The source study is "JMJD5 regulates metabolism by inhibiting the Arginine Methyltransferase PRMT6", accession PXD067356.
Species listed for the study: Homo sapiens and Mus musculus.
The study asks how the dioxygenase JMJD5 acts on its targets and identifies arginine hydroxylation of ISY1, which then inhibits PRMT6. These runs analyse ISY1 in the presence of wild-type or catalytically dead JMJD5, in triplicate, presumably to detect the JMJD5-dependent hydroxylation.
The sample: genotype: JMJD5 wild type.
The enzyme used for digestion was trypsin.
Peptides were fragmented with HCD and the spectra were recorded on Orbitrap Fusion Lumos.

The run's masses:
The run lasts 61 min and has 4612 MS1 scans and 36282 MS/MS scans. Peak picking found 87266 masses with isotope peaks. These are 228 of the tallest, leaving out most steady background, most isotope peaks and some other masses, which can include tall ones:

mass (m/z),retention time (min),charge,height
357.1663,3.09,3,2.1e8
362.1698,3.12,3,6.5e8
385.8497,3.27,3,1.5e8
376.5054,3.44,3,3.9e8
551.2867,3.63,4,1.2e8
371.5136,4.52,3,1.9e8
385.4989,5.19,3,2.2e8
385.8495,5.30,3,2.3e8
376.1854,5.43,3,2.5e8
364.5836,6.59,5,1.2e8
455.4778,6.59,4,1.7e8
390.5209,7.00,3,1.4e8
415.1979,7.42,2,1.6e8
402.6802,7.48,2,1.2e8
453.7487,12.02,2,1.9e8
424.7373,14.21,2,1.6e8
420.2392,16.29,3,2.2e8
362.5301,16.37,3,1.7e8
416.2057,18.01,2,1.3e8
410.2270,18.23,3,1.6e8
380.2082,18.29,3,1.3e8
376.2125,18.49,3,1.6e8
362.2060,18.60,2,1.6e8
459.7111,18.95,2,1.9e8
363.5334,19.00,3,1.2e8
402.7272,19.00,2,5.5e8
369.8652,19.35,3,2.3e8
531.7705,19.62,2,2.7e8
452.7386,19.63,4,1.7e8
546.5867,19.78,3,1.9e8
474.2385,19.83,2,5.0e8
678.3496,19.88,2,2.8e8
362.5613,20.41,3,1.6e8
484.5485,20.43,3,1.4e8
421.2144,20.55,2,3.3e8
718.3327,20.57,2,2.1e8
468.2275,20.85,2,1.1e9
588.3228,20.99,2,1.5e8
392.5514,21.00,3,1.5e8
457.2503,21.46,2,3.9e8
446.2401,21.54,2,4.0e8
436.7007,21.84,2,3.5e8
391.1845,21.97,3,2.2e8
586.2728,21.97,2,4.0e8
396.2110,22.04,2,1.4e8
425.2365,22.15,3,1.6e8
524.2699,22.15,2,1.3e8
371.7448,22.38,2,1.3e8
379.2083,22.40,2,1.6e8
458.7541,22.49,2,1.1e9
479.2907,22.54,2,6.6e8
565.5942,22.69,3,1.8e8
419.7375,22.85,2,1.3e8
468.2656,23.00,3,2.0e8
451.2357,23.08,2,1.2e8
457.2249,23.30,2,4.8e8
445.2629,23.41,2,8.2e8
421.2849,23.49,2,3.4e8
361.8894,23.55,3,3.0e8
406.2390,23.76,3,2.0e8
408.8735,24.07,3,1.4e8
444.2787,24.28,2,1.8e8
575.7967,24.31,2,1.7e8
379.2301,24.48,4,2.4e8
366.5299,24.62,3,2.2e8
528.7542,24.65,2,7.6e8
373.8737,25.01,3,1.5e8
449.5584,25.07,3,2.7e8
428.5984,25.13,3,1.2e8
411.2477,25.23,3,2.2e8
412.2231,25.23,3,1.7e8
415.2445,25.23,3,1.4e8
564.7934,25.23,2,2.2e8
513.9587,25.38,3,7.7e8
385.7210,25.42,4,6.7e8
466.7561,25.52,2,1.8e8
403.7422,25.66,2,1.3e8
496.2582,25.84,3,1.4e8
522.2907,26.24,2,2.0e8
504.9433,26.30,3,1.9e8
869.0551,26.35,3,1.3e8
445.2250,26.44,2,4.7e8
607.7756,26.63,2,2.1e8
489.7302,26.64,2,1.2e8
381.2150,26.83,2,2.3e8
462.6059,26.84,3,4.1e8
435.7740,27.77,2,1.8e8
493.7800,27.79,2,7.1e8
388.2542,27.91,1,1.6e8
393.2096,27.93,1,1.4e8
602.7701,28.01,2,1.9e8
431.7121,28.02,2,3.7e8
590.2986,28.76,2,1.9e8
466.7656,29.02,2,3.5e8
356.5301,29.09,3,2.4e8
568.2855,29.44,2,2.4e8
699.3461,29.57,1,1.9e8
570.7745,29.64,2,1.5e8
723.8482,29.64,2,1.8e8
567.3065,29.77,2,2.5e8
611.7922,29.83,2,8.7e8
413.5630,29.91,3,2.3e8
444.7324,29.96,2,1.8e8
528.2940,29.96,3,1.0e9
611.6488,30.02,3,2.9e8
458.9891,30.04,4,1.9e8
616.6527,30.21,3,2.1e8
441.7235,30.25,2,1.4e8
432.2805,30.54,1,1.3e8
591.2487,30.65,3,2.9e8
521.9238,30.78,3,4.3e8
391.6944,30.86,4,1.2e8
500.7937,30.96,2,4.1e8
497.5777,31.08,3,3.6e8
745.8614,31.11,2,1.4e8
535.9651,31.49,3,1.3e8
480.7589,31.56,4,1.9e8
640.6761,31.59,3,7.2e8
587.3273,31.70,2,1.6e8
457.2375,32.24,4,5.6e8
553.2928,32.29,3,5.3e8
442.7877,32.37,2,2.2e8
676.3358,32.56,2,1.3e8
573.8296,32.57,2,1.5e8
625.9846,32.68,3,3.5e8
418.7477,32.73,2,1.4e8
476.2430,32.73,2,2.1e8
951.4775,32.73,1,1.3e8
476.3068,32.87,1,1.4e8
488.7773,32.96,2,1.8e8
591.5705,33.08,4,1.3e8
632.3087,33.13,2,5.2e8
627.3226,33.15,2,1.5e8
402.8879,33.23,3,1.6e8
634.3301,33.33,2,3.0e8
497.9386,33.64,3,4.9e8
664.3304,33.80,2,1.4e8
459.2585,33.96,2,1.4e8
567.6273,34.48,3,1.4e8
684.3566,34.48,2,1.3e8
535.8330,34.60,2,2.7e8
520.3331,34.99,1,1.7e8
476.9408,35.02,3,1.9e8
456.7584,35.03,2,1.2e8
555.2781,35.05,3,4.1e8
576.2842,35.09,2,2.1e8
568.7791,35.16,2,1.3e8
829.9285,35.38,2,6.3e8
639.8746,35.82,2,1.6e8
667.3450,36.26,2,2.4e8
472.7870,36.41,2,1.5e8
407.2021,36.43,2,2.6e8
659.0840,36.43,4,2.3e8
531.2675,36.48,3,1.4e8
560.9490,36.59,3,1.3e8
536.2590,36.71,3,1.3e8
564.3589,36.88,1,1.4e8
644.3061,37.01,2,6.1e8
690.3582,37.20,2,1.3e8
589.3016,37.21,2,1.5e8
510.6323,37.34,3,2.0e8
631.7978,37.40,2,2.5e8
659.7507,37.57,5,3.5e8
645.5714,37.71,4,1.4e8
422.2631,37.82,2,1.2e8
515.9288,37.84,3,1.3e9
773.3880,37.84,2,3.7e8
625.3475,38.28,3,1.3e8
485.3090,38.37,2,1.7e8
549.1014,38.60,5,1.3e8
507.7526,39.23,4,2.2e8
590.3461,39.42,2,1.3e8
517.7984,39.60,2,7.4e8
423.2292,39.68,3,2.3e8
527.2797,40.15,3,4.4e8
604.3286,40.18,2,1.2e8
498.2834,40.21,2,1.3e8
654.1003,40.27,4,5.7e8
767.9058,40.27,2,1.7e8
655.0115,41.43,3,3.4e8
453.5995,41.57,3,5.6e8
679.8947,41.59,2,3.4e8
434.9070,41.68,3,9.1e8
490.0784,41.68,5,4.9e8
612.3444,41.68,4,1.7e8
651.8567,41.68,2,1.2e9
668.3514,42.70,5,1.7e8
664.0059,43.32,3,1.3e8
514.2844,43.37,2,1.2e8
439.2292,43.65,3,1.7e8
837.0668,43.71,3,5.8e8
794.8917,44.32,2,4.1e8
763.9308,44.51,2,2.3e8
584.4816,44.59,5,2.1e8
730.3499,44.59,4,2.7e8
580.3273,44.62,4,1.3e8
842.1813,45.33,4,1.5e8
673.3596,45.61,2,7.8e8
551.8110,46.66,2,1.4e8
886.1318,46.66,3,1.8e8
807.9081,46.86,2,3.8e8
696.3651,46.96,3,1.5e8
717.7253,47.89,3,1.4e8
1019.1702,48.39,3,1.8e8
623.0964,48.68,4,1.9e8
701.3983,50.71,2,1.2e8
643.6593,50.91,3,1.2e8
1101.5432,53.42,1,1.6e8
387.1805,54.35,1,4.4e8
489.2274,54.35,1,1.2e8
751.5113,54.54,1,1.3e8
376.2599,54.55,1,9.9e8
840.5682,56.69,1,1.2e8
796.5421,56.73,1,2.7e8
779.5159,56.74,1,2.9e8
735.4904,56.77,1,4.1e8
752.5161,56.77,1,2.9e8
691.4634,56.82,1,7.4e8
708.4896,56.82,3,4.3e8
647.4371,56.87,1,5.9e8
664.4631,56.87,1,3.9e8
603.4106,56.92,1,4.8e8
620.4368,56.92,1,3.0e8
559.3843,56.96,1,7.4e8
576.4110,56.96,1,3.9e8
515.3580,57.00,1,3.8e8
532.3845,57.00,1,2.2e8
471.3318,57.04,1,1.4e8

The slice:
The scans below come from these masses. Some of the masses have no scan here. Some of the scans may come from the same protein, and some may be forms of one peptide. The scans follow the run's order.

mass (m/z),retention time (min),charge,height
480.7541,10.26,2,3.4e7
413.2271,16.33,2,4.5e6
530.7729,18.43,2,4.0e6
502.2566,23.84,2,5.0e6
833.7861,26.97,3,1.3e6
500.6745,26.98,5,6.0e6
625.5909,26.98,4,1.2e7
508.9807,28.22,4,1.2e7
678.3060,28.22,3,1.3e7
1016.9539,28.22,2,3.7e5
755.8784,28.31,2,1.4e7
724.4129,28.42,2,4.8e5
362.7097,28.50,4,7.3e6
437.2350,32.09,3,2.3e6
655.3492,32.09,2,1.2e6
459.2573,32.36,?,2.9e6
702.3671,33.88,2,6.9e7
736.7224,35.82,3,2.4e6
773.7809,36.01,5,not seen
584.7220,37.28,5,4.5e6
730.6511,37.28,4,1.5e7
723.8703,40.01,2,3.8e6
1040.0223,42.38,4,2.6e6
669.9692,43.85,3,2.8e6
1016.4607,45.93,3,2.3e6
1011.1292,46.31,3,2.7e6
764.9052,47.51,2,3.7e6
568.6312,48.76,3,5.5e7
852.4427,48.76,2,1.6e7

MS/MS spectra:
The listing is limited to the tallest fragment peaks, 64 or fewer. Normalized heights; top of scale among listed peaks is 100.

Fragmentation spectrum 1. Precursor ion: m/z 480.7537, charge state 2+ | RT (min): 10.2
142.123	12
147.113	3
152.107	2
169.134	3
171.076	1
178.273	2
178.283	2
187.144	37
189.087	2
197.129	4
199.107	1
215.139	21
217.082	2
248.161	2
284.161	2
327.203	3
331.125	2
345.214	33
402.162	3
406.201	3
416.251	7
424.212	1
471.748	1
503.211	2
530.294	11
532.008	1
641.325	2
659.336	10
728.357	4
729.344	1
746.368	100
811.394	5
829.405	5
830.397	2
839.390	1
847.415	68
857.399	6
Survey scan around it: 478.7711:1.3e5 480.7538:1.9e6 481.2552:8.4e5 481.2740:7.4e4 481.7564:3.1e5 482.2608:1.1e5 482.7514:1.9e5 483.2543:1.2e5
Candidate sequences: {"ITSENAPTK": 0.99}
Fragment matches:
* 147.113 = y1
* 171.076 = internal TS-H2O
* 187.144 = a2
* 189.087 = internal TS
* 197.129 = b2-H2O
* 199.107 = internal PT
* 215.139 = b2
* 217.082 = internal SE
* 248.161 = y2
* 284.161 = b3-H2O
* 327.203 = y3-H2O
* 331.125 = internal SEN
* 345.214 = y3
* 402.162 = internal SENA
* 416.251 = y4
* 424.212 = y8++
* 471.748 = precursor-H2O++
* 530.294 = y5
* 641.325 = y6-H2O
* 659.336 = y6
* 728.357 = y7-H2O
* 729.344 = y7-NH3
* 746.368 = y7
* 829.405 = y8-H2O
* 830.397 = y8-NH3
* 847.415 = y8

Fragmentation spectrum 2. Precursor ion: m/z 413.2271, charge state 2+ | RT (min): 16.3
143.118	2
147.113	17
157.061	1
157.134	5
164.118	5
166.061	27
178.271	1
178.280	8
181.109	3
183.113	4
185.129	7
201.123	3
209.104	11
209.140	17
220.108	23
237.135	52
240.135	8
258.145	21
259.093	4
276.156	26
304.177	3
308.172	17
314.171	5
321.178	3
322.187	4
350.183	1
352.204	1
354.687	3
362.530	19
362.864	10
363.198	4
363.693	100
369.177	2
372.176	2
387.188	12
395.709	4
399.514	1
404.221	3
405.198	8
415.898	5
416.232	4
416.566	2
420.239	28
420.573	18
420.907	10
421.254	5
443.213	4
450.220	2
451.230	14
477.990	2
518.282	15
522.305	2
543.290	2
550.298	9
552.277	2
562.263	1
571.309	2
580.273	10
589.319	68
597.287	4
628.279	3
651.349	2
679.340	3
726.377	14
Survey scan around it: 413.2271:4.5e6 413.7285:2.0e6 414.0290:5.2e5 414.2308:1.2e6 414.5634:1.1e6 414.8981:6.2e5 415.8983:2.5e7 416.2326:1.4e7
Candidate sequences: {"VHALEEK": 0.99}
Fragment matches:
* 147.113 = y1
* 157.134 = internal AL-CO
* 181.109 = internal HA-CO
* 185.129 = internal AL
* 209.104 = internal HA
* 209.140 = a2
* 237.135 = b2
* 258.145 = y2-H2O
* 259.093 = internal EE
* 276.156 = y2
* 308.172 = b3
* 314.171 = internal ALE
* 322.187 = internal HAL
* 354.687 = y6-H2O++
* 363.693 = y6++
* 372.176 = internal LEE
* 387.188 = y3-H2O
* 404.221 = precursor-H2O++
* 405.198 = y3
* 421.254 = b4
* 443.213 = internal ALEE
* 451.230 = internal HALE
* 518.282 = y4
* 522.305 = a5
* 550.298 = b5
* 571.309 = y5-H2O
* 589.319 = y5
* 651.349 = a6
* 679.340 = b6
* 726.377 = y6

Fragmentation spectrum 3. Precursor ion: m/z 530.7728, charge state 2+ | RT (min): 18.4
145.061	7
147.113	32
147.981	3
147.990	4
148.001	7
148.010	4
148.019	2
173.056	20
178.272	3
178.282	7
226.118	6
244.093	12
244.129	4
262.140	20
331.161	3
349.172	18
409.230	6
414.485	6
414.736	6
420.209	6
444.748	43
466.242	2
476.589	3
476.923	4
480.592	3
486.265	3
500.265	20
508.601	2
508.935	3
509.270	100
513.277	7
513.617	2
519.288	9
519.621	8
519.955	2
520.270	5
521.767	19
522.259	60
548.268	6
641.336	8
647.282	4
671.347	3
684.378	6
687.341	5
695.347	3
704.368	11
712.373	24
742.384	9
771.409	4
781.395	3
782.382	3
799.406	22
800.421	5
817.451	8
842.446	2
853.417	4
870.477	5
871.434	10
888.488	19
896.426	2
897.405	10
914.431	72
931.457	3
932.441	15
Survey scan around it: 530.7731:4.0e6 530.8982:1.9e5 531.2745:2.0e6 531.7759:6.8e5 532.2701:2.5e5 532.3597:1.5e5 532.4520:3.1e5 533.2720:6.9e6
Candidate sequences: {"LERNQTGDK": 0.98}
Fragment matches:
* 147.113 = y1
* 244.129 = y2-H2O
* 262.140 = y2
* 420.209 = y4
* 513.277 = b4
* 521.767 = precursor-H2O++
* 522.259 = precursor-NH3++
* 548.268 = y5
* 641.336 = b5
* 742.384 = b6
* 771.409 = a7
* 781.395 = b7-H2O
* 782.382 = b7-NH3
* 799.406 = b7
* 896.426 = b8-H2O
* 897.405 = b8-NH3
* 914.431 = b8

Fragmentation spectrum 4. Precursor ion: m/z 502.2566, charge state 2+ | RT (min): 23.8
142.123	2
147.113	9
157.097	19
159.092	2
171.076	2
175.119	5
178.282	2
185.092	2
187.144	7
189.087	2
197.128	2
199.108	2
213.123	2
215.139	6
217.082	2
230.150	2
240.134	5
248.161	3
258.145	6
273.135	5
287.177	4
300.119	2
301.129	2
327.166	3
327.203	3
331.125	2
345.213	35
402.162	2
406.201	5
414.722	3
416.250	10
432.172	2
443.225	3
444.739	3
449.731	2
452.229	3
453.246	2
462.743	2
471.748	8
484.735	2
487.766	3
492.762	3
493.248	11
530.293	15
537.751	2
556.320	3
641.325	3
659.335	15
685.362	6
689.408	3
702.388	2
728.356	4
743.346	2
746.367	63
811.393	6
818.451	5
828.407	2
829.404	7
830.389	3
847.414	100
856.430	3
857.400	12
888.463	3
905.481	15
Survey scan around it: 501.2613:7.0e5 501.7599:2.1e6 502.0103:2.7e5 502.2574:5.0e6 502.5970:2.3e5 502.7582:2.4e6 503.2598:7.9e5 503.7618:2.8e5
Against scan 1, the neutral mass is about 43.01 Da heavier. Recurring here: that scan's y1, y2, y3, y4, y5, y6, y7 and y8. Moved by the same mass: scan 1's b2 to 258.145.
Candidate sequences: {"(+43.01)-ITSENAPTK": 0.85}
Fragment matches:
* 147.113 = y1
* 157.097 = b1
* 171.076 = internal TS-H2O
* 189.087 = internal TS
* 199.108 = internal PT
* 217.082 = internal SE
* 230.150 = a2
* 240.134 = b2-H2O
* 248.161 = y2
* 258.145 = b2
* 327.166 = b3-H2O
* 327.203 = y3-H2O
* 331.125 = internal SEN
* 345.213 = y3
* 402.162 = internal SENA
* 416.250 = y4
* 432.172 = internal TSEN
* 493.248 = precursor-H2O++
* 530.293 = y5
* 641.325 = y6-H2O
* 659.335 = y6
* 728.356 = y7-H2O
* 746.367 = y7
* 829.404 = y8-H2O
* 830.389 = y8-NH3
* 847.414 = y8
* 857.400 = b8

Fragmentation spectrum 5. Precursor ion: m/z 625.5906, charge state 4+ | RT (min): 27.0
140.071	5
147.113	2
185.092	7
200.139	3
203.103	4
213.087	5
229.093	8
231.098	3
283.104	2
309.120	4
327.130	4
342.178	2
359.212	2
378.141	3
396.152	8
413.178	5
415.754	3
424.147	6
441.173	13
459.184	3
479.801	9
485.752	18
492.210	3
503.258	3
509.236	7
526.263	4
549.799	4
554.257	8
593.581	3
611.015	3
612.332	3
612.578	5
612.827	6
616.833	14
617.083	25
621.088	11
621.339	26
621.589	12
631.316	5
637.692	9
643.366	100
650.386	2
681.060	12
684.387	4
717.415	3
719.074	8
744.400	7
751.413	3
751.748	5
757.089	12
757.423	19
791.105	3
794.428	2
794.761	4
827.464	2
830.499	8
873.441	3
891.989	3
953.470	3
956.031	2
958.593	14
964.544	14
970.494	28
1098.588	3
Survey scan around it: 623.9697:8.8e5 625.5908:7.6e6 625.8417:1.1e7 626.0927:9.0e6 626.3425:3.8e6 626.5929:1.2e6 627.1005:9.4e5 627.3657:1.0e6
Candidate sequences: {"ETNNIPNHRVLIKPEIQNNQK": 0.99}
Fragment matches:
* 147.113 = y1
* 203.103 = a2
* 213.087 = b2-H2O
* 229.093 = internal NN
* 231.098 = b2
* 327.130 = b3-H2O
* 342.178 = internal NNI
* 441.173 = b4-H2O
* 459.184 = b4
* 485.752 = y8++
* 503.258 = y4
* 549.799 = y9++
* 554.257 = b5-H2O
* 611.015 = y15+++
* 621.088 = precursor-H2O++++
* 621.339 = precursor-NH3++++
* 621.589 = precursor-NH3++++ M+1
* 631.316 = y5
* 643.366 = y16+++
* 681.060 = y17+++
* 717.415 = internal PNHRVL
* 719.074 = y18+++
* 744.400 = y6
* 757.089 = y19+++
* 757.423 = y19+++ M+1
* 873.441 = y7
* 953.470 = y8-NH3
* 956.031 = y16-NH3++
* 964.544 = y16++
* 970.494 = y8
* 1098.588 = y9

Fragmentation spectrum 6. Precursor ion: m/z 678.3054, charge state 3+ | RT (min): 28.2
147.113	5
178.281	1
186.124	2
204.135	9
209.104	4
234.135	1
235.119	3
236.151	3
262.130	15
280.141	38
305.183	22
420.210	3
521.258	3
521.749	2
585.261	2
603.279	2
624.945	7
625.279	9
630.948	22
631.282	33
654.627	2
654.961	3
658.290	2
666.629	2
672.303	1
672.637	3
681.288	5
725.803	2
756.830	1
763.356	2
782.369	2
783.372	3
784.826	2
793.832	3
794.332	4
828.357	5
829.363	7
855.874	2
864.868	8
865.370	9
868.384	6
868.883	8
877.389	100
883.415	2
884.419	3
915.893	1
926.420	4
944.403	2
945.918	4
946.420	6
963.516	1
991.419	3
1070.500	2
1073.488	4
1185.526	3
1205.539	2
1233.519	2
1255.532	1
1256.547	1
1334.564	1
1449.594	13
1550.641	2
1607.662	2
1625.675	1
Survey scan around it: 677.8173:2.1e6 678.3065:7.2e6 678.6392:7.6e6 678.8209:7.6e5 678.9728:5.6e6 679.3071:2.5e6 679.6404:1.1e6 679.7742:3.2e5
Candidate sequences: {"AAHPNMRTYYFC(+57.02)TDTGK": 0.99}
Fragment matches:
* 147.113 = y1
* 186.124 = y2-H2O
* 204.135 = y2
* 209.104 = internal AH
* 235.119 = internal HP
* 262.130 = b3-H2O
* 280.141 = b3
* 305.183 = y3
* 420.210 = y4
* 521.258 = y5
* 521.749 = b9++
* 585.261 = y14+++
* 603.279 = b10++
* 630.948 = y15+++
* 631.282 = y15+++ M+1
* 654.627 = y16+++
* 654.961 = y16+++ M+1
* 672.303 = precursor-H2O+++
* 672.637 = precursor-NH3+++
* 681.288 = y6
* 756.830 = b12++
* 763.356 = internal PNMRTY
* 828.357 = y7
* 864.868 = b14++
* 865.370 = b14++ M+1
* 868.384 = y14-H2O++
* 868.883 = y14-NH3++
* 877.389 = y14++
* 945.918 = y15++
* 946.420 = y15++ M+1
* 991.419 = y8
* 1255.532 = y10

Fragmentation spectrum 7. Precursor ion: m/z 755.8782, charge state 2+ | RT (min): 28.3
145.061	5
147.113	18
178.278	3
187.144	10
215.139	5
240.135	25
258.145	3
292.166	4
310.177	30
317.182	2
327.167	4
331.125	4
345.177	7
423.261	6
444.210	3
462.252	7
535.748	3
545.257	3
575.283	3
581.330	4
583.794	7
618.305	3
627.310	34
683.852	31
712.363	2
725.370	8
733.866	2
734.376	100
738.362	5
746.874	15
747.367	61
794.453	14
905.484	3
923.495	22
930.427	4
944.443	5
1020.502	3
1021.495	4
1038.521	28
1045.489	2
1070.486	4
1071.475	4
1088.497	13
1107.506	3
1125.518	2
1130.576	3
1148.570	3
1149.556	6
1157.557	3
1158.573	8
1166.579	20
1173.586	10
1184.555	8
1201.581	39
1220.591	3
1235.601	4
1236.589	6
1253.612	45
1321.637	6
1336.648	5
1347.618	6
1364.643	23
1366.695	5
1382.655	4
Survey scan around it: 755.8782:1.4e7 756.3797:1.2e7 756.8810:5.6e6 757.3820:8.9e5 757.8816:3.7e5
Candidate sequences: {"(+43.01)-TLSQDEGRGTLYK": 0.85}
Fragment matches:
* 145.061 = b1
* 147.113 = y1
* 187.144 = internal TL-CO
* 215.139 = internal TL
* 240.135 = b2-H2O
* 258.145 = b2
* 292.166 = y2-H2O
* 310.177 = y2
* 317.182 = a3
* 327.167 = b3-H2O
* 331.125 = internal SQD
* 345.177 = b3
* 423.261 = y3
* 444.210 = internal LSQD
* 462.252 = y8++
* 535.748 = b10-H2O++
* 575.283 = y10-NH3++
* 581.330 = y5
* 583.794 = y10++
* 618.305 = y11-H2O++
* 627.310 = y11++
* 683.852 = y12++
* 746.874 = precursor-H2O++
* 747.367 = precursor-NH3++
* 794.453 = y7
* 905.484 = y8-H2O
* 923.495 = y8
* 930.427 = b8
* 1020.502 = y9-H2O
* 1021.495 = y9-NH3
* 1038.521 = y9
* 1070.486 = b10-H2O
* 1071.475 = b10-NH3
* 1088.497 = b10
* 1148.570 = y10-H2O
* 1149.556 = y10-NH3
* 1166.579 = y10
* 1173.586 = a11
* 1184.555 = b11-NH3
* 1201.581 = b11
* 1235.601 = y11-H2O
* 1236.589 = y11-NH3
* 1253.612 = y11
* 1336.648 = a12
* 1347.618 = b12-NH3
* 1364.643 = b12
* 1366.695 = y12

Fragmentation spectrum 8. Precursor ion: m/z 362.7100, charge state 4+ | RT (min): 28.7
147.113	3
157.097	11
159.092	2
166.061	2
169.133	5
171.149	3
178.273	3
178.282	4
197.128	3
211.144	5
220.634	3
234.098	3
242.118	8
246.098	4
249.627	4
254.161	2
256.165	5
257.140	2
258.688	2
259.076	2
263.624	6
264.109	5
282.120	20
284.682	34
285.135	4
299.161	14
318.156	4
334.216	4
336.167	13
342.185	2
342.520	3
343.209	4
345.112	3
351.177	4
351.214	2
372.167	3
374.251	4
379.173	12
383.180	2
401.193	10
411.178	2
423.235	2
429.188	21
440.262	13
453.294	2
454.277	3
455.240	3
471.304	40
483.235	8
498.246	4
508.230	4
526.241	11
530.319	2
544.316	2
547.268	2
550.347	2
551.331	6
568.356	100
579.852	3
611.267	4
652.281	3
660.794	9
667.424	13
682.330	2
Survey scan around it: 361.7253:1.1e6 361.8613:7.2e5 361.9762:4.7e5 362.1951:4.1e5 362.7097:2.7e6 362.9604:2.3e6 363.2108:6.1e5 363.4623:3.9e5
Candidate sequences: {"GSHFPVGVVPPRAK": 0.99}
Fragment matches:
* 147.113 = y1
* 157.097 = internal VG
* 169.133 = internal PV-CO
* 197.128 = internal PV
* 254.161 = internal PR
* 256.165 = internal VGV
* 257.140 = internal HF-CO
* 263.624 = b5++
* 264.109 = b3-H2O
* 282.120 = b3
* 284.682 = y5++
* 285.135 = internal HF
* 334.216 = y6++
* 351.214 = internal PPR
* 372.167 = internal SHF
* 374.251 = y3
* 401.193 = a4
* 411.178 = b4-H2O
* 429.188 = b4
* 453.294 = y4-H2O
* 454.277 = y4-NH3
* 471.304 = y4
* 498.246 = a5
* 508.230 = b5-H2O
* 526.241 = b5
* 551.331 = y5-NH3
* 568.356 = y5
* 667.424 = y6
* 682.330 = b7

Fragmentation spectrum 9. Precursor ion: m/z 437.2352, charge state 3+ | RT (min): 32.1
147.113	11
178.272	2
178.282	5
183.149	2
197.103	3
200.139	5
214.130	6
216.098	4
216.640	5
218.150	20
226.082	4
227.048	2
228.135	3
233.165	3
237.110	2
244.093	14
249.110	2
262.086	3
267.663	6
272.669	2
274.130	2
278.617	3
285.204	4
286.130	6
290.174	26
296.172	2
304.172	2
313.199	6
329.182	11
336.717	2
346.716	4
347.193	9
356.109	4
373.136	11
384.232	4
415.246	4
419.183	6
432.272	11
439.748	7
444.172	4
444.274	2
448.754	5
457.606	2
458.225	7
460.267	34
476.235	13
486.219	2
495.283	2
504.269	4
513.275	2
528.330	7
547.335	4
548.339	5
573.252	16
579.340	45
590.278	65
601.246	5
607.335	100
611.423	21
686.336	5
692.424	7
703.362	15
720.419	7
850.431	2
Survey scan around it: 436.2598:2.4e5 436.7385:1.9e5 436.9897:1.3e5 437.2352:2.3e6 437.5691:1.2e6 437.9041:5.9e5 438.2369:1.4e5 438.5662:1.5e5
Candidate sequences: {"GRVFFINEEAK": 0.99}
Fragment matches:
* 147.113 = y1
* 197.103 = b2-NH3
* 200.139 = y2-H2O
* 214.130 = b2
* 216.098 = internal NE-CO
* 218.150 = y2
* 226.082 = internal NE-H2O
* 228.135 = internal IN
* 244.093 = internal NE
* 285.204 = a3
* 296.172 = b3-NH3
* 304.172 = b5++
* 313.199 = b3
* 329.182 = y3-H2O
* 347.193 = y3
* 373.136 = internal NEE
* 432.272 = a4
* 444.172 = internal NEEA
* 458.225 = y4-H2O
* 460.267 = b4
* 476.235 = y4
* 486.219 = internal INEE
* 573.252 = y5-NH3
* 579.340 = a5
* 590.278 = y5
* 607.335 = b5
* 686.336 = y6-NH3
* 692.424 = a6
* 703.362 = y6
* 720.419 = b6
* 850.431 = y7

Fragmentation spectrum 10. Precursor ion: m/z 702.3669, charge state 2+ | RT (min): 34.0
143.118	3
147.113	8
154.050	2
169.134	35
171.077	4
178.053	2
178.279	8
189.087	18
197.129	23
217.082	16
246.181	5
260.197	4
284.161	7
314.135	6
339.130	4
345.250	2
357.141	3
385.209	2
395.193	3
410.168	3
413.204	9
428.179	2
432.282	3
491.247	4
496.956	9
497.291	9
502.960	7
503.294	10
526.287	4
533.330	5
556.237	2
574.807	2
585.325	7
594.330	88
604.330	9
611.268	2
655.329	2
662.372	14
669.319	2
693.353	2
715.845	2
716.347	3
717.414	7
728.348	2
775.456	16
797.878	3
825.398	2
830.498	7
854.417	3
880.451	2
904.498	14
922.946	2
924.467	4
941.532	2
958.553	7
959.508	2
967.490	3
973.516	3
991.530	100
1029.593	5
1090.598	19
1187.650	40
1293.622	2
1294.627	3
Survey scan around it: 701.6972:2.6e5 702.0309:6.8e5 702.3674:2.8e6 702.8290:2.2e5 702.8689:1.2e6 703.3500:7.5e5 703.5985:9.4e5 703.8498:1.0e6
Candidate sequences: {"SEPVSEIETSVVK": 0.99}
Fragment matches:
* 147.113 = y1
* 169.134 = internal PV-CO
* 189.087 = a2
* 197.129 = internal PV
* 217.082 = b2
* 246.181 = y2
* 284.161 = internal PVS
* 314.135 = b3
* 345.250 = y3
* 385.209 = a4
* 395.193 = b4-H2O
* 413.204 = b4
* 432.282 = y4
* 526.287 = internal PVSEI
* 533.330 = y5
* 585.325 = y11-H2O++
* 594.330 = y11++
* 611.268 = b6-H2O
* 655.329 = internal PVSEIE
* 662.372 = y6
* 775.456 = y7
* 904.498 = y8
* 973.516 = y9-H2O
* 991.530 = y9
* 1090.598 = y10
* 1187.650 = y11

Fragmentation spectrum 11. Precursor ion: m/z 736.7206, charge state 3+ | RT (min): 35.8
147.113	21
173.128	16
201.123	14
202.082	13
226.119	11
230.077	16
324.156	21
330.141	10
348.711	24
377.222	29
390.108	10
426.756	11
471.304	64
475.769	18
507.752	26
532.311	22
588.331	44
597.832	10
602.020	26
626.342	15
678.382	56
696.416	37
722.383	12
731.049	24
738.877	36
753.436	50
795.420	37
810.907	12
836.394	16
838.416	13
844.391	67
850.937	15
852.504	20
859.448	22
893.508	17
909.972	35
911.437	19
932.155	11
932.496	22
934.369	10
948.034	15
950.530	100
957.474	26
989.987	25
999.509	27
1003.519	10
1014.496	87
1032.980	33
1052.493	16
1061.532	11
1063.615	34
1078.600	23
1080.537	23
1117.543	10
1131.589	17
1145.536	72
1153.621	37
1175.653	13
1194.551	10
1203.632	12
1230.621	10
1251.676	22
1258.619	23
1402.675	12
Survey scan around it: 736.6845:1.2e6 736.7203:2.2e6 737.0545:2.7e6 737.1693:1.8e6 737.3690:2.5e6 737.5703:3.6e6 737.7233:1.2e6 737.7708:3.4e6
Candidate sequences: {"(+43.01)-QQRGTTEIGMIGSKPFSTVK": 0.35}
Fragment matches:
* 147.113 = y1
* 173.128 = internal TV-CO
* 201.123 = internal TV
* 475.769 = y9++
* 507.752 = b9++
* 532.311 = y10++
* 597.832 = y11++
* 626.342 = y12++
* 678.382 = y6
* 731.049 = precursor-NH3+++
* 844.391 = b7
* 893.508 = y8
* 950.530 = y9
* 957.474 = b8
* 1014.496 = b9
* 1063.615 = y10
* 1117.543 = a10
* 1145.536 = b10
* 1230.621 = a11
* 1251.676 = y12
* 1258.619 = b11
* 1402.675 = b13

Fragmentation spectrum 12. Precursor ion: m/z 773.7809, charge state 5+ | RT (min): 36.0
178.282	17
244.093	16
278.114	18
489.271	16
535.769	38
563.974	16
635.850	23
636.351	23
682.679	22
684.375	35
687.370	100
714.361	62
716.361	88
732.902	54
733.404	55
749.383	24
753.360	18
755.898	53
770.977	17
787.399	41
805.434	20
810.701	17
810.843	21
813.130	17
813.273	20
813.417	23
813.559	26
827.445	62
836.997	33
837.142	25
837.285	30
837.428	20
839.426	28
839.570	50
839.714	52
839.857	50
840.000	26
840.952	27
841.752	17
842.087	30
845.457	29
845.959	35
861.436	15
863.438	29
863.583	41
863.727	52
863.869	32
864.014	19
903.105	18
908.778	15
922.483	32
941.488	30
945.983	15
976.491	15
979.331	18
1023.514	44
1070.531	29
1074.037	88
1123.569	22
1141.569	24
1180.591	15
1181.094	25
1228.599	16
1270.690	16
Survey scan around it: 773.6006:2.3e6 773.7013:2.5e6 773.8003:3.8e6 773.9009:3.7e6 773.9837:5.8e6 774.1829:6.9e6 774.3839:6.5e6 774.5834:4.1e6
Candidate sequences: {"ERPISMINEASNYNVTSDYAVHPMSPVGRTSRASK": 0.99}
Fragment matches:
* 244.093 = internal NE
* 278.114 = internal NY
* 535.769 = b9++
* 682.679 = y19+++
* 687.370 = y13++
* 714.361 = b6
* 716.361 = y20+++
* 749.383 = y21+++
* 753.360 = b13++
* 755.898 = y14++
* 787.399 = y22+++
* 805.434 = y15++
* 827.445 = b7
* 840.952 = y16++
* 841.752 = y23+++
* 842.087 = y23+++ M+1
* 845.457 = y8-NH3
* 908.778 = y25+++
* 922.483 = y17++
* 941.488 = b8
* 1023.514 = y19++
* 1070.531 = b9
* 1074.037 = y20++
* 1123.569 = y21++
* 1141.569 = b10
* 1180.591 = y22++
* 1181.094 = y22++ M+1
* 1228.599 = b11

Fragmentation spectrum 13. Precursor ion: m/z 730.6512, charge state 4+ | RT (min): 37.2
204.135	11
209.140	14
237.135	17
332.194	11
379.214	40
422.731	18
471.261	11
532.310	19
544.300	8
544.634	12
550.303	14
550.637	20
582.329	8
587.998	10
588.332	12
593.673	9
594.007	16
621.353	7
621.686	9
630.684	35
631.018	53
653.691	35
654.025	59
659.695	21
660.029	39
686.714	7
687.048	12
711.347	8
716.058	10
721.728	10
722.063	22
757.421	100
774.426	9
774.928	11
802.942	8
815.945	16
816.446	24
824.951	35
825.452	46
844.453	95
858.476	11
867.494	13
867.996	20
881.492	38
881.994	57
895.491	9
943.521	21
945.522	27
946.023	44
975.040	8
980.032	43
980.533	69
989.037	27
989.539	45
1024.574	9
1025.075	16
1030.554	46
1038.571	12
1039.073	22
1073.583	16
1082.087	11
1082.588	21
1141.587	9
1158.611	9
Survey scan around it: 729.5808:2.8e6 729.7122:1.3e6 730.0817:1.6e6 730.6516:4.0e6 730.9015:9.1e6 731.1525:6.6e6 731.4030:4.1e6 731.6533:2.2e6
Candidate sequences: {"HVYVPDRRSVPAGLTLQSVSPQSLQGK": 0.90}
Fragment matches:
* 204.135 = y2
* 209.140 = a2
* 237.135 = b2
* 332.194 = y3
* 379.214 = y7++
* 422.731 = y8++
* 532.310 = y5
* 550.303 = b15+++
* 550.637 = b15+++ M+1
* 587.998 = b16+++
* 588.332 = b16+++ M+1
* 630.684 = b17+++
* 631.018 = b17+++ M+1
* 659.695 = b18+++
* 660.029 = b18+++ M+1
* 711.347 = b6
* 721.728 = b20+++
* 722.063 = b20+++ M+1
* 757.421 = y7
* 774.426 = b14++
* 774.928 = b14++ M+1
* 815.945 = b15-H2O++
* 816.446 = b15-H2O++ M+1
* 824.951 = b15++
* 825.452 = b15++ M+1
* 844.453 = y8
* 881.492 = b16++
* 881.994 = b16++ M+1
* 943.521 = y9
* 945.522 = b17++
* 946.023 = b17++ M+1
* 980.032 = b18-H2O++
* 980.533 = b18-NH3++
* 989.037 = b18++
* 989.539 = b18++ M+1
* 1030.554 = y10
* 1038.571 = b19++
* 1039.073 = b19++ M+1
* 1073.583 = b20-NH3++
* 1082.087 = b20++
* 1082.588 = b20++ M+1
* 1141.587 = y11-NH3
* 1158.611 = y11

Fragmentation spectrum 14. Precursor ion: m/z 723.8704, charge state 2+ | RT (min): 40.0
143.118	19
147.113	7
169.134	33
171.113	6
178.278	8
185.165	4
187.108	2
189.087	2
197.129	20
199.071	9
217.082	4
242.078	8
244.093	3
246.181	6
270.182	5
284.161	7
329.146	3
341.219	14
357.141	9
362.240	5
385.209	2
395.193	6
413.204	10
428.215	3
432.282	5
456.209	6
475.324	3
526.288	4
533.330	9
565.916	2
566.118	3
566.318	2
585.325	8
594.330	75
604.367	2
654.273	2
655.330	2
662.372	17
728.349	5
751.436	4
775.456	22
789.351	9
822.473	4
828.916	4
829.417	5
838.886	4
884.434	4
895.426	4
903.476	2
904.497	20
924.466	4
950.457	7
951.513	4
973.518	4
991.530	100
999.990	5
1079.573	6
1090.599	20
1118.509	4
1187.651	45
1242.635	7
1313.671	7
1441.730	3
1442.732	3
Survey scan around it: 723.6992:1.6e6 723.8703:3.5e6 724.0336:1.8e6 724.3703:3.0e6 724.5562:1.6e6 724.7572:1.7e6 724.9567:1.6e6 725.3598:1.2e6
Compared with scan 10, this peptide measures about 43.01 Da heavier. Shared peaks include scan 10's y5, y6, y7, y8, y9, y10, y11 and y11++. Moved by the same mass: that scan's b3 to 357.141, b4 to 456.209.
Candidate sequences: {"(+43.01)-SEPVSEIETSVVK": 0.85}
Fragment matches:
* 147.113 = y1
* 169.134 = internal PV-CO
* 187.108 = internal VS
* 189.087 = internal TS
* 197.129 = internal PV
* 199.071 = internal SE-H2O
* 217.082 = internal SE
* 242.078 = b2-H2O
* 246.181 = y2
* 284.161 = internal PVS
* 329.146 = a3
* 357.141 = b3
* 413.204 = internal EPVS
* 428.215 = a4
* 432.282 = y4
* 456.209 = b4
* 526.288 = internal PVSEI
* 533.330 = y5
* 585.325 = y11-H2O++
* 594.330 = y11++
* 654.273 = b6-H2O
* 655.330 = internal PVSEIE
* 662.372 = y6
* 775.456 = y7
* 904.497 = y8
* 973.518 = y9-H2O
* 991.530 = y9
* 1090.599 = y10
* 1187.651 = y11

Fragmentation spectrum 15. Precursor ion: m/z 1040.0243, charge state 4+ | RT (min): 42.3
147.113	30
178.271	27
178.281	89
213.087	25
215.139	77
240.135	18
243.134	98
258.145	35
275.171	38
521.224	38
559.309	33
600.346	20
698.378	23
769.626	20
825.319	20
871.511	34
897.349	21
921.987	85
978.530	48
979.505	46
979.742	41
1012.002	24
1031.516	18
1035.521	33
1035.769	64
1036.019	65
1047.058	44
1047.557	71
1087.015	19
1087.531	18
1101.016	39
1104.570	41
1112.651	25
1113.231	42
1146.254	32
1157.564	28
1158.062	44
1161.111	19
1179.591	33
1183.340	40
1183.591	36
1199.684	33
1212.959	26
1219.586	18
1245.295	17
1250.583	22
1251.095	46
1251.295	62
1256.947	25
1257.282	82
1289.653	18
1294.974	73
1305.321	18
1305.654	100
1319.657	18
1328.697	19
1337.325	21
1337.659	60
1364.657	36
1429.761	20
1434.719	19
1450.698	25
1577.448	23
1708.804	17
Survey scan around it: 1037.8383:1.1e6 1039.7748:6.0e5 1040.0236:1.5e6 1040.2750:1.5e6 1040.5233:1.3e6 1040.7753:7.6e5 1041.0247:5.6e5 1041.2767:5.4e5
Candidate sequences: {"LEYDVTVTRNQMQEQLDHLGEVQTESAGIQRAQIQK as its M+1 isotope": 0.99}
Fragment matches:
* 147.113 = y1
* 215.139 = a2
* 243.134 = b2
* 258.145 = y2-NH3
* 275.171 = y2
* 521.224 = b4
* 600.346 = y11++
* 698.378 = y19+++
* 871.511 = y7
* 921.987 = y17++
* 978.530 = y18++
* 1035.521 = precursor-NH3++++
* 1035.769 = precursor-NH3++++ M+1
* 1036.019 = precursor-NH3++++ M+2
* 1047.058 = y19++
* 1047.557 = y19++ M+1
* 1101.016 = b18++
* 1104.570 = y20++
* 1112.651 = y10
* 1157.564 = b19++
* 1158.062 = b19++ M+1
* 1161.111 = y21++
* 1179.591 = y31+++
* 1199.684 = y11
* 1250.583 = b21++
* 1251.095 = b21++ M+1
* 1256.947 = b33+++
* 1257.282 = b33+++ M+1
* 1289.653 = y23++
* 1305.321 = y34+++
* 1305.654 = y34+++ M+1
* 1319.657 = b11
* 1337.325 = b35+++
* 1337.659 = b35+++ M+1
* 1450.698 = b12

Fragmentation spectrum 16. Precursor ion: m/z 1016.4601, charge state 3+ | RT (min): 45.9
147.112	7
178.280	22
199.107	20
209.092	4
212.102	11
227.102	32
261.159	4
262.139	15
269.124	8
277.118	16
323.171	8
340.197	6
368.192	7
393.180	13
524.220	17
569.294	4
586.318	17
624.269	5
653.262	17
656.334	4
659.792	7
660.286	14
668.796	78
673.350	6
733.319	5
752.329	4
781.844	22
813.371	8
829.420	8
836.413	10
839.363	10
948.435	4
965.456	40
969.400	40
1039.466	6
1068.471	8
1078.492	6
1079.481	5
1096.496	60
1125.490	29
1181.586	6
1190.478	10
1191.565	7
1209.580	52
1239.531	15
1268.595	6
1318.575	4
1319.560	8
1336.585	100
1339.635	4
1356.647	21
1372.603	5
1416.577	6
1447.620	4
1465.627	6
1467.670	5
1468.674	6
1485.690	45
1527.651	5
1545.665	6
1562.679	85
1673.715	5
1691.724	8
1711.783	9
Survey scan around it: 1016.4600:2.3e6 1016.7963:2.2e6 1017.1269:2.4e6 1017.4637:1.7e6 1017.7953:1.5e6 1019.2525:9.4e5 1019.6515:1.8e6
Candidate sequences: {"KTENISYEMLFEPEPNGVNSVEM(+15.99)MDK": 0.98}
Fragment matches:
* 147.112 = y1
* 199.107 = internal EP-CO
* 209.092 = internal EP-H2O
* 212.102 = internal PN
* 227.102 = internal EP
* 261.159 = internal LF
* 262.139 = y2
* 269.124 = internal PNG
* 277.118 = internal FE
* 368.192 = internal PNGV
* 393.180 = y3
* 569.294 = b5-NH3
* 586.318 = b5
* 659.792 = y12-H2O++
* 660.286 = y12-NH3++
* 668.796 = y12++
* 673.350 = b6
* 733.319 = y13++
* 781.844 = y14++
* 836.413 = b7
* 948.435 = b8-NH3
* 965.456 = b8
* 969.400 = y8
* 1068.471 = y9
* 1078.492 = b9-H2O
* 1096.496 = b9
* 1125.490 = y10
* 1181.586 = a10
* 1191.565 = b10-H2O
* 1209.580 = b10
* 1239.531 = y11
* 1318.575 = y12-H2O
* 1319.560 = y12-NH3
* 1336.585 = y12
* 1356.647 = b11
* 1447.620 = y13-H2O
* 1465.627 = y13
* 1467.670 = b12-H2O
* 1468.674 = b12-NH3
* 1485.690 = b12
* 1545.665 = y14-NH3
* 1562.679 = y14
* 1673.715 = y15-H2O
* 1691.724 = y15
* 1711.783 = b14

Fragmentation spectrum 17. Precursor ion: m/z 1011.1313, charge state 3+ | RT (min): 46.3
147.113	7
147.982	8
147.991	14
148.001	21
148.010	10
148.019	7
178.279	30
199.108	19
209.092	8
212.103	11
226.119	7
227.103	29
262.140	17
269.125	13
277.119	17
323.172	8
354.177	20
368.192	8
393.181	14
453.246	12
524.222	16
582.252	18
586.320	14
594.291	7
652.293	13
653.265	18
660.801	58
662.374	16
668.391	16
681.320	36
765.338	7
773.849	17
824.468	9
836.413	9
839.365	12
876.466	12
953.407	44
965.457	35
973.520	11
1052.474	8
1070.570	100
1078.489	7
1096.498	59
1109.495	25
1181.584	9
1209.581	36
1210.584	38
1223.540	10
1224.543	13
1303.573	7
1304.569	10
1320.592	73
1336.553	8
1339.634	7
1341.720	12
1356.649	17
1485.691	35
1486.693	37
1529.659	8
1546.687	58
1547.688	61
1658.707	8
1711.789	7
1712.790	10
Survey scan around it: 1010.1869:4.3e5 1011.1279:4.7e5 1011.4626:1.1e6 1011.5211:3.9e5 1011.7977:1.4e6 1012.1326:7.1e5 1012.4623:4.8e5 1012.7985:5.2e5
Relative to scan 16, the neutral mass is about 15.99 Da lighter. Shared peaks include scan 16's b9, b10, b11, b12, b14, y1, y2 and y3. Shifted by that mass: that scan's y8 to 953.407, y9 to 1052.474, y10 to 1109.495, y11 to 1223.540, y12 to 1320.592.
Candidate sequences: {"KTENISYEMLFEPEPNGVNSVEMMDK": 0.99}
Fragment matches:
* 147.113 = y1
* 199.108 = internal EP-CO
* 209.092 = internal EP-H2O
* 212.103 = internal PN
* 227.103 = internal EP
* 262.140 = y2
* 269.125 = internal PNG
* 277.119 = internal FE
* 368.192 = internal PNGV
* 393.181 = y3
* 524.222 = y4
* 586.320 = b5
* 594.291 = internal PEPNGV
* 652.293 = y12-NH3++
* 653.265 = y5
* 660.801 = y12++
* 765.338 = y14-NH3++
* 773.849 = y14++
* 836.413 = b7
* 839.365 = y7
* 953.407 = y8
* 965.457 = b8
* 1052.474 = y9
* 1078.489 = b9-H2O
* 1096.498 = b9
* 1109.495 = y10
* 1181.584 = a10
* 1209.581 = b10
* 1210.584 = b10 M+1
* 1223.540 = y11
* 1224.543 = y11 M+1
* 1303.573 = y12-NH3
* 1304.569 = y12-NH3 M+1
* 1320.592 = y12
* 1339.634 = b11-NH3
* 1356.649 = b11
* 1485.691 = b12
* 1486.693 = b12 M+1
* 1529.659 = y14-NH3
* 1546.687 = y14
* 1547.688 = y14 M+1
* 1658.707 = y15-NH3
* 1711.789 = b14
* 1712.790 = b14 M+1

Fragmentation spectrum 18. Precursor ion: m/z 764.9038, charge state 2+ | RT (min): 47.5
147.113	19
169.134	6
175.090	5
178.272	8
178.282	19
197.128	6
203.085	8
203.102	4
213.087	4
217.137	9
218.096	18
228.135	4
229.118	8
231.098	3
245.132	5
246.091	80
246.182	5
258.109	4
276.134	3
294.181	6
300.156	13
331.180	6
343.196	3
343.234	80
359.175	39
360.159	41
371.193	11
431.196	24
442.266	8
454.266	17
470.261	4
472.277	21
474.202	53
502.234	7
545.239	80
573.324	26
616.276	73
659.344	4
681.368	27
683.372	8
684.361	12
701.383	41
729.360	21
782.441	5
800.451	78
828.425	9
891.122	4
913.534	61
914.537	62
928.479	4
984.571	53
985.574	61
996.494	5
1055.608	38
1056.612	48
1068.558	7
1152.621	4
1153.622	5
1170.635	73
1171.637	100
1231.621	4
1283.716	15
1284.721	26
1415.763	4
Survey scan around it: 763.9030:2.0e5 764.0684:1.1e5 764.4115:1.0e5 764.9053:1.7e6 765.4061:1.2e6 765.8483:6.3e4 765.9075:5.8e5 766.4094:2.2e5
Candidate sequences: {"(+43.01)-AMLDAALVQTEPVK": 0.90}
Fragment matches:
* 147.113 = y1
* 169.134 = internal PV-CO
* 197.128 = internal PV
* 203.102 = internal TE-CO
* 213.087 = internal TE-H2O
* 217.137 = internal ML-CO
* 218.096 = a2
* 228.135 = internal VQ
* 229.118 = internal LD
* 231.098 = internal TE
* 245.132 = internal ML
* 246.091 = b2
* 246.182 = y2
* 258.109 = internal DAA
* 300.156 = internal LDA
* 331.180 = a3
* 343.234 = y3
* 359.175 = b3
* 360.159 = internal MLD
* 371.193 = internal LDAA
* 431.196 = internal MLDA
* 442.266 = internal LVQT
* 454.266 = y4-H2O
* 472.277 = y4
* 474.202 = b4
* 545.239 = b5
* 573.324 = y5
* 616.276 = b6
* 683.372 = y6-H2O
* 684.361 = y6-NH3
* 701.383 = y6
* 729.360 = b7
* 782.441 = y7-H2O
* 800.451 = y7
* 828.425 = b8
* 913.534 = y8
* 914.537 = y8 M+1
* 984.571 = y9
* 985.574 = y9 M+1
* 1055.608 = y10
* 1056.612 = y10 M+1
* 1152.621 = y11-H2O
* 1170.635 = y11
* 1171.637 = y11 M+1
* 1283.716 = y12

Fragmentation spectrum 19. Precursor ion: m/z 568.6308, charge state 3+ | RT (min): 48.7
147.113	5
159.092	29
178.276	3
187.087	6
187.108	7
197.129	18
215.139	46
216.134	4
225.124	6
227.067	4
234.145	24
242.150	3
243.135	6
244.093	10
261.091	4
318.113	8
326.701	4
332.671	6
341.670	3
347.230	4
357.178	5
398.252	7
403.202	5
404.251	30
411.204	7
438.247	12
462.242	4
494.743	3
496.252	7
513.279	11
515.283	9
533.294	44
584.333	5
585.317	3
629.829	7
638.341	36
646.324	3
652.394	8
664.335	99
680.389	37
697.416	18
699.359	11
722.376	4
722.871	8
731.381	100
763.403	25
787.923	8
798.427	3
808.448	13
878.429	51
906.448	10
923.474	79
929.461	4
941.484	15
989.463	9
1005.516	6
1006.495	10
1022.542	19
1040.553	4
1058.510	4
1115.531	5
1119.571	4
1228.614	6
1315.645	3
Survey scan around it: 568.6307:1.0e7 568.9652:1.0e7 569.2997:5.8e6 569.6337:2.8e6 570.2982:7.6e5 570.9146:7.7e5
Candidate sequences: {"ELWRIQDVMEGLSK": 0.99}
Fragment matches:
* 147.113 = y1
* 159.092 = imm W
* 215.139 = a2
* 216.134 = y2-H2O
* 225.124 = b2-H2O
* 234.145 = y2
* 242.150 = internal IQ
* 243.135 = b2
* 244.093 = internal QD
* 261.091 = internal ME
* 318.113 = internal MEG
* 332.671 = y6++
* 347.230 = y3
* 357.178 = internal IQD
* 398.252 = internal RIQ
* 404.251 = y4
* 411.204 = b3-H2O
* 462.242 = b7-H2O++
* 494.743 = y9-H2O++
* 513.279 = internal RIQD
* 515.283 = y5-H2O
* 533.294 = y5
* 584.333 = internal WRIQ
* 585.317 = b4
* 629.829 = y11-NH3++
* 638.341 = y11++
* 646.324 = y6-H2O
* 664.335 = y6
* 680.389 = b5-H2O
* 722.376 = y12-H2O++
* 722.871 = y12-NH3++
* 731.381 = y12++
* 763.403 = y7
* 787.923 = y13++
* 808.448 = b6-H2O
* 878.429 = y8
* 923.474 = b7-H2O
* 941.484 = b7
* 989.463 = y9-NH3
* 1006.495 = y9
* 1022.542 = b8-H2O
* 1040.553 = b8
* 1119.571 = y10

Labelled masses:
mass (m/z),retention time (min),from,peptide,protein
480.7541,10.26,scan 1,ITSENAPTK,PLEKHA5
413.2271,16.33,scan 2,VHALEEK,PLEKHA5
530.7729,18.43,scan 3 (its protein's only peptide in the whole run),LERNQTGDK,Zfp975 (rests on one peptide)
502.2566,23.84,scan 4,(+43.01)-ITSENAPTK,PLEKHA5
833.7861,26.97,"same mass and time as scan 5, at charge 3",ETNNIPNHRVLIKPEIQNNQK,PLEKHA5
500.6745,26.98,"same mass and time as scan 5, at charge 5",ETNNIPNHRVLIKPEIQNNQK,PLEKHA5
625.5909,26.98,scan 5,ETNNIPNHRVLIKPEIQNNQK,PLEKHA5
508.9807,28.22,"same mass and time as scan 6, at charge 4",AAHPNMRTYYFC(+57.02)TDTGK,PLEKHA5
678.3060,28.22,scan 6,AAHPNMRTYYFC(+57.02)TDTGK,PLEKHA5
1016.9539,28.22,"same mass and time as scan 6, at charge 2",AAHPNMRTYYFC(+57.02)TDTGK,PLEKHA5
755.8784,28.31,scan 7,(+43.01)-TLSQDEGRGTLYK,PLEKHA5
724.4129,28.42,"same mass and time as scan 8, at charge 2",GSHFPVGVVPPRAK,PLEKHA5
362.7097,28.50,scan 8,GSHFPVGVVPPRAK,PLEKHA5
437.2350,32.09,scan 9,GRVFFINEEAK,PLEKHA5
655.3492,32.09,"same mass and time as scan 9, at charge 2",GRVFFINEEAK,PLEKHA5
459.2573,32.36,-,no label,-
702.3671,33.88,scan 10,SEPVSEIETSVVK,PLEKHA5
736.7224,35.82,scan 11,(+43.01)-QQRGTTEIGMIGSKPFSTVK (only a guess),"PLEKHA5, if the peptide is right"
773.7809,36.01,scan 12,ERPISMINEASNYNVTSDYAVHPMSPVGRTSRASK,PLEKHA5
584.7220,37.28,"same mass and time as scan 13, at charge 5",HVYVPDRRSVPAGLTLQSVSPQSLQGK,PLEKHA5
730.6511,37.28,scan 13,HVYVPDRRSVPAGLTLQSVSPQSLQGK,PLEKHA5
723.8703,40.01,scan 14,(+43.01)-SEPVSEIETSVVK,PLEKHA5
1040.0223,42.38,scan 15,LEYDVTVTRNQMQEQLDHLGEVQTESAGIQRAQIQK as its M+1 isotope,PLEKHA5
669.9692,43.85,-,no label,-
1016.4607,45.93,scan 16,KTENISYEMLFEPEPNGVNSVEM(+15.99)MDK,PLEKHA5
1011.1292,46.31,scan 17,KTENISYEMLFEPEPNGVNSVEMMDK,PLEKHA5
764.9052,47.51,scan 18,(+43.01)-AMLDAALVQTEPVK,PLEKHA5
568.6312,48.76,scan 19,ELWRIQDVMEGLSK,PLEKHA5
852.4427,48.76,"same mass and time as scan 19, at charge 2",ELWRIQDVMEGLSK,PLEKHA5

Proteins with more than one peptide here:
- Scans 1, 2, 4, 5, 6, 7, 8, 9, 10, 12, 13, 14, 15, 16, 17, 18 and 19: 14 peptides of Pleckstrin homology domain-containing family A member 5 (PLEKHA5, Q9HAU0). These scans cover residues 24-34, 116-150, 238-254, 262-275, 280-309, 588-627, 649-655, 725-774, 828-854 and 998-1023 of its 1116 residues. Scan 11 may belong here too.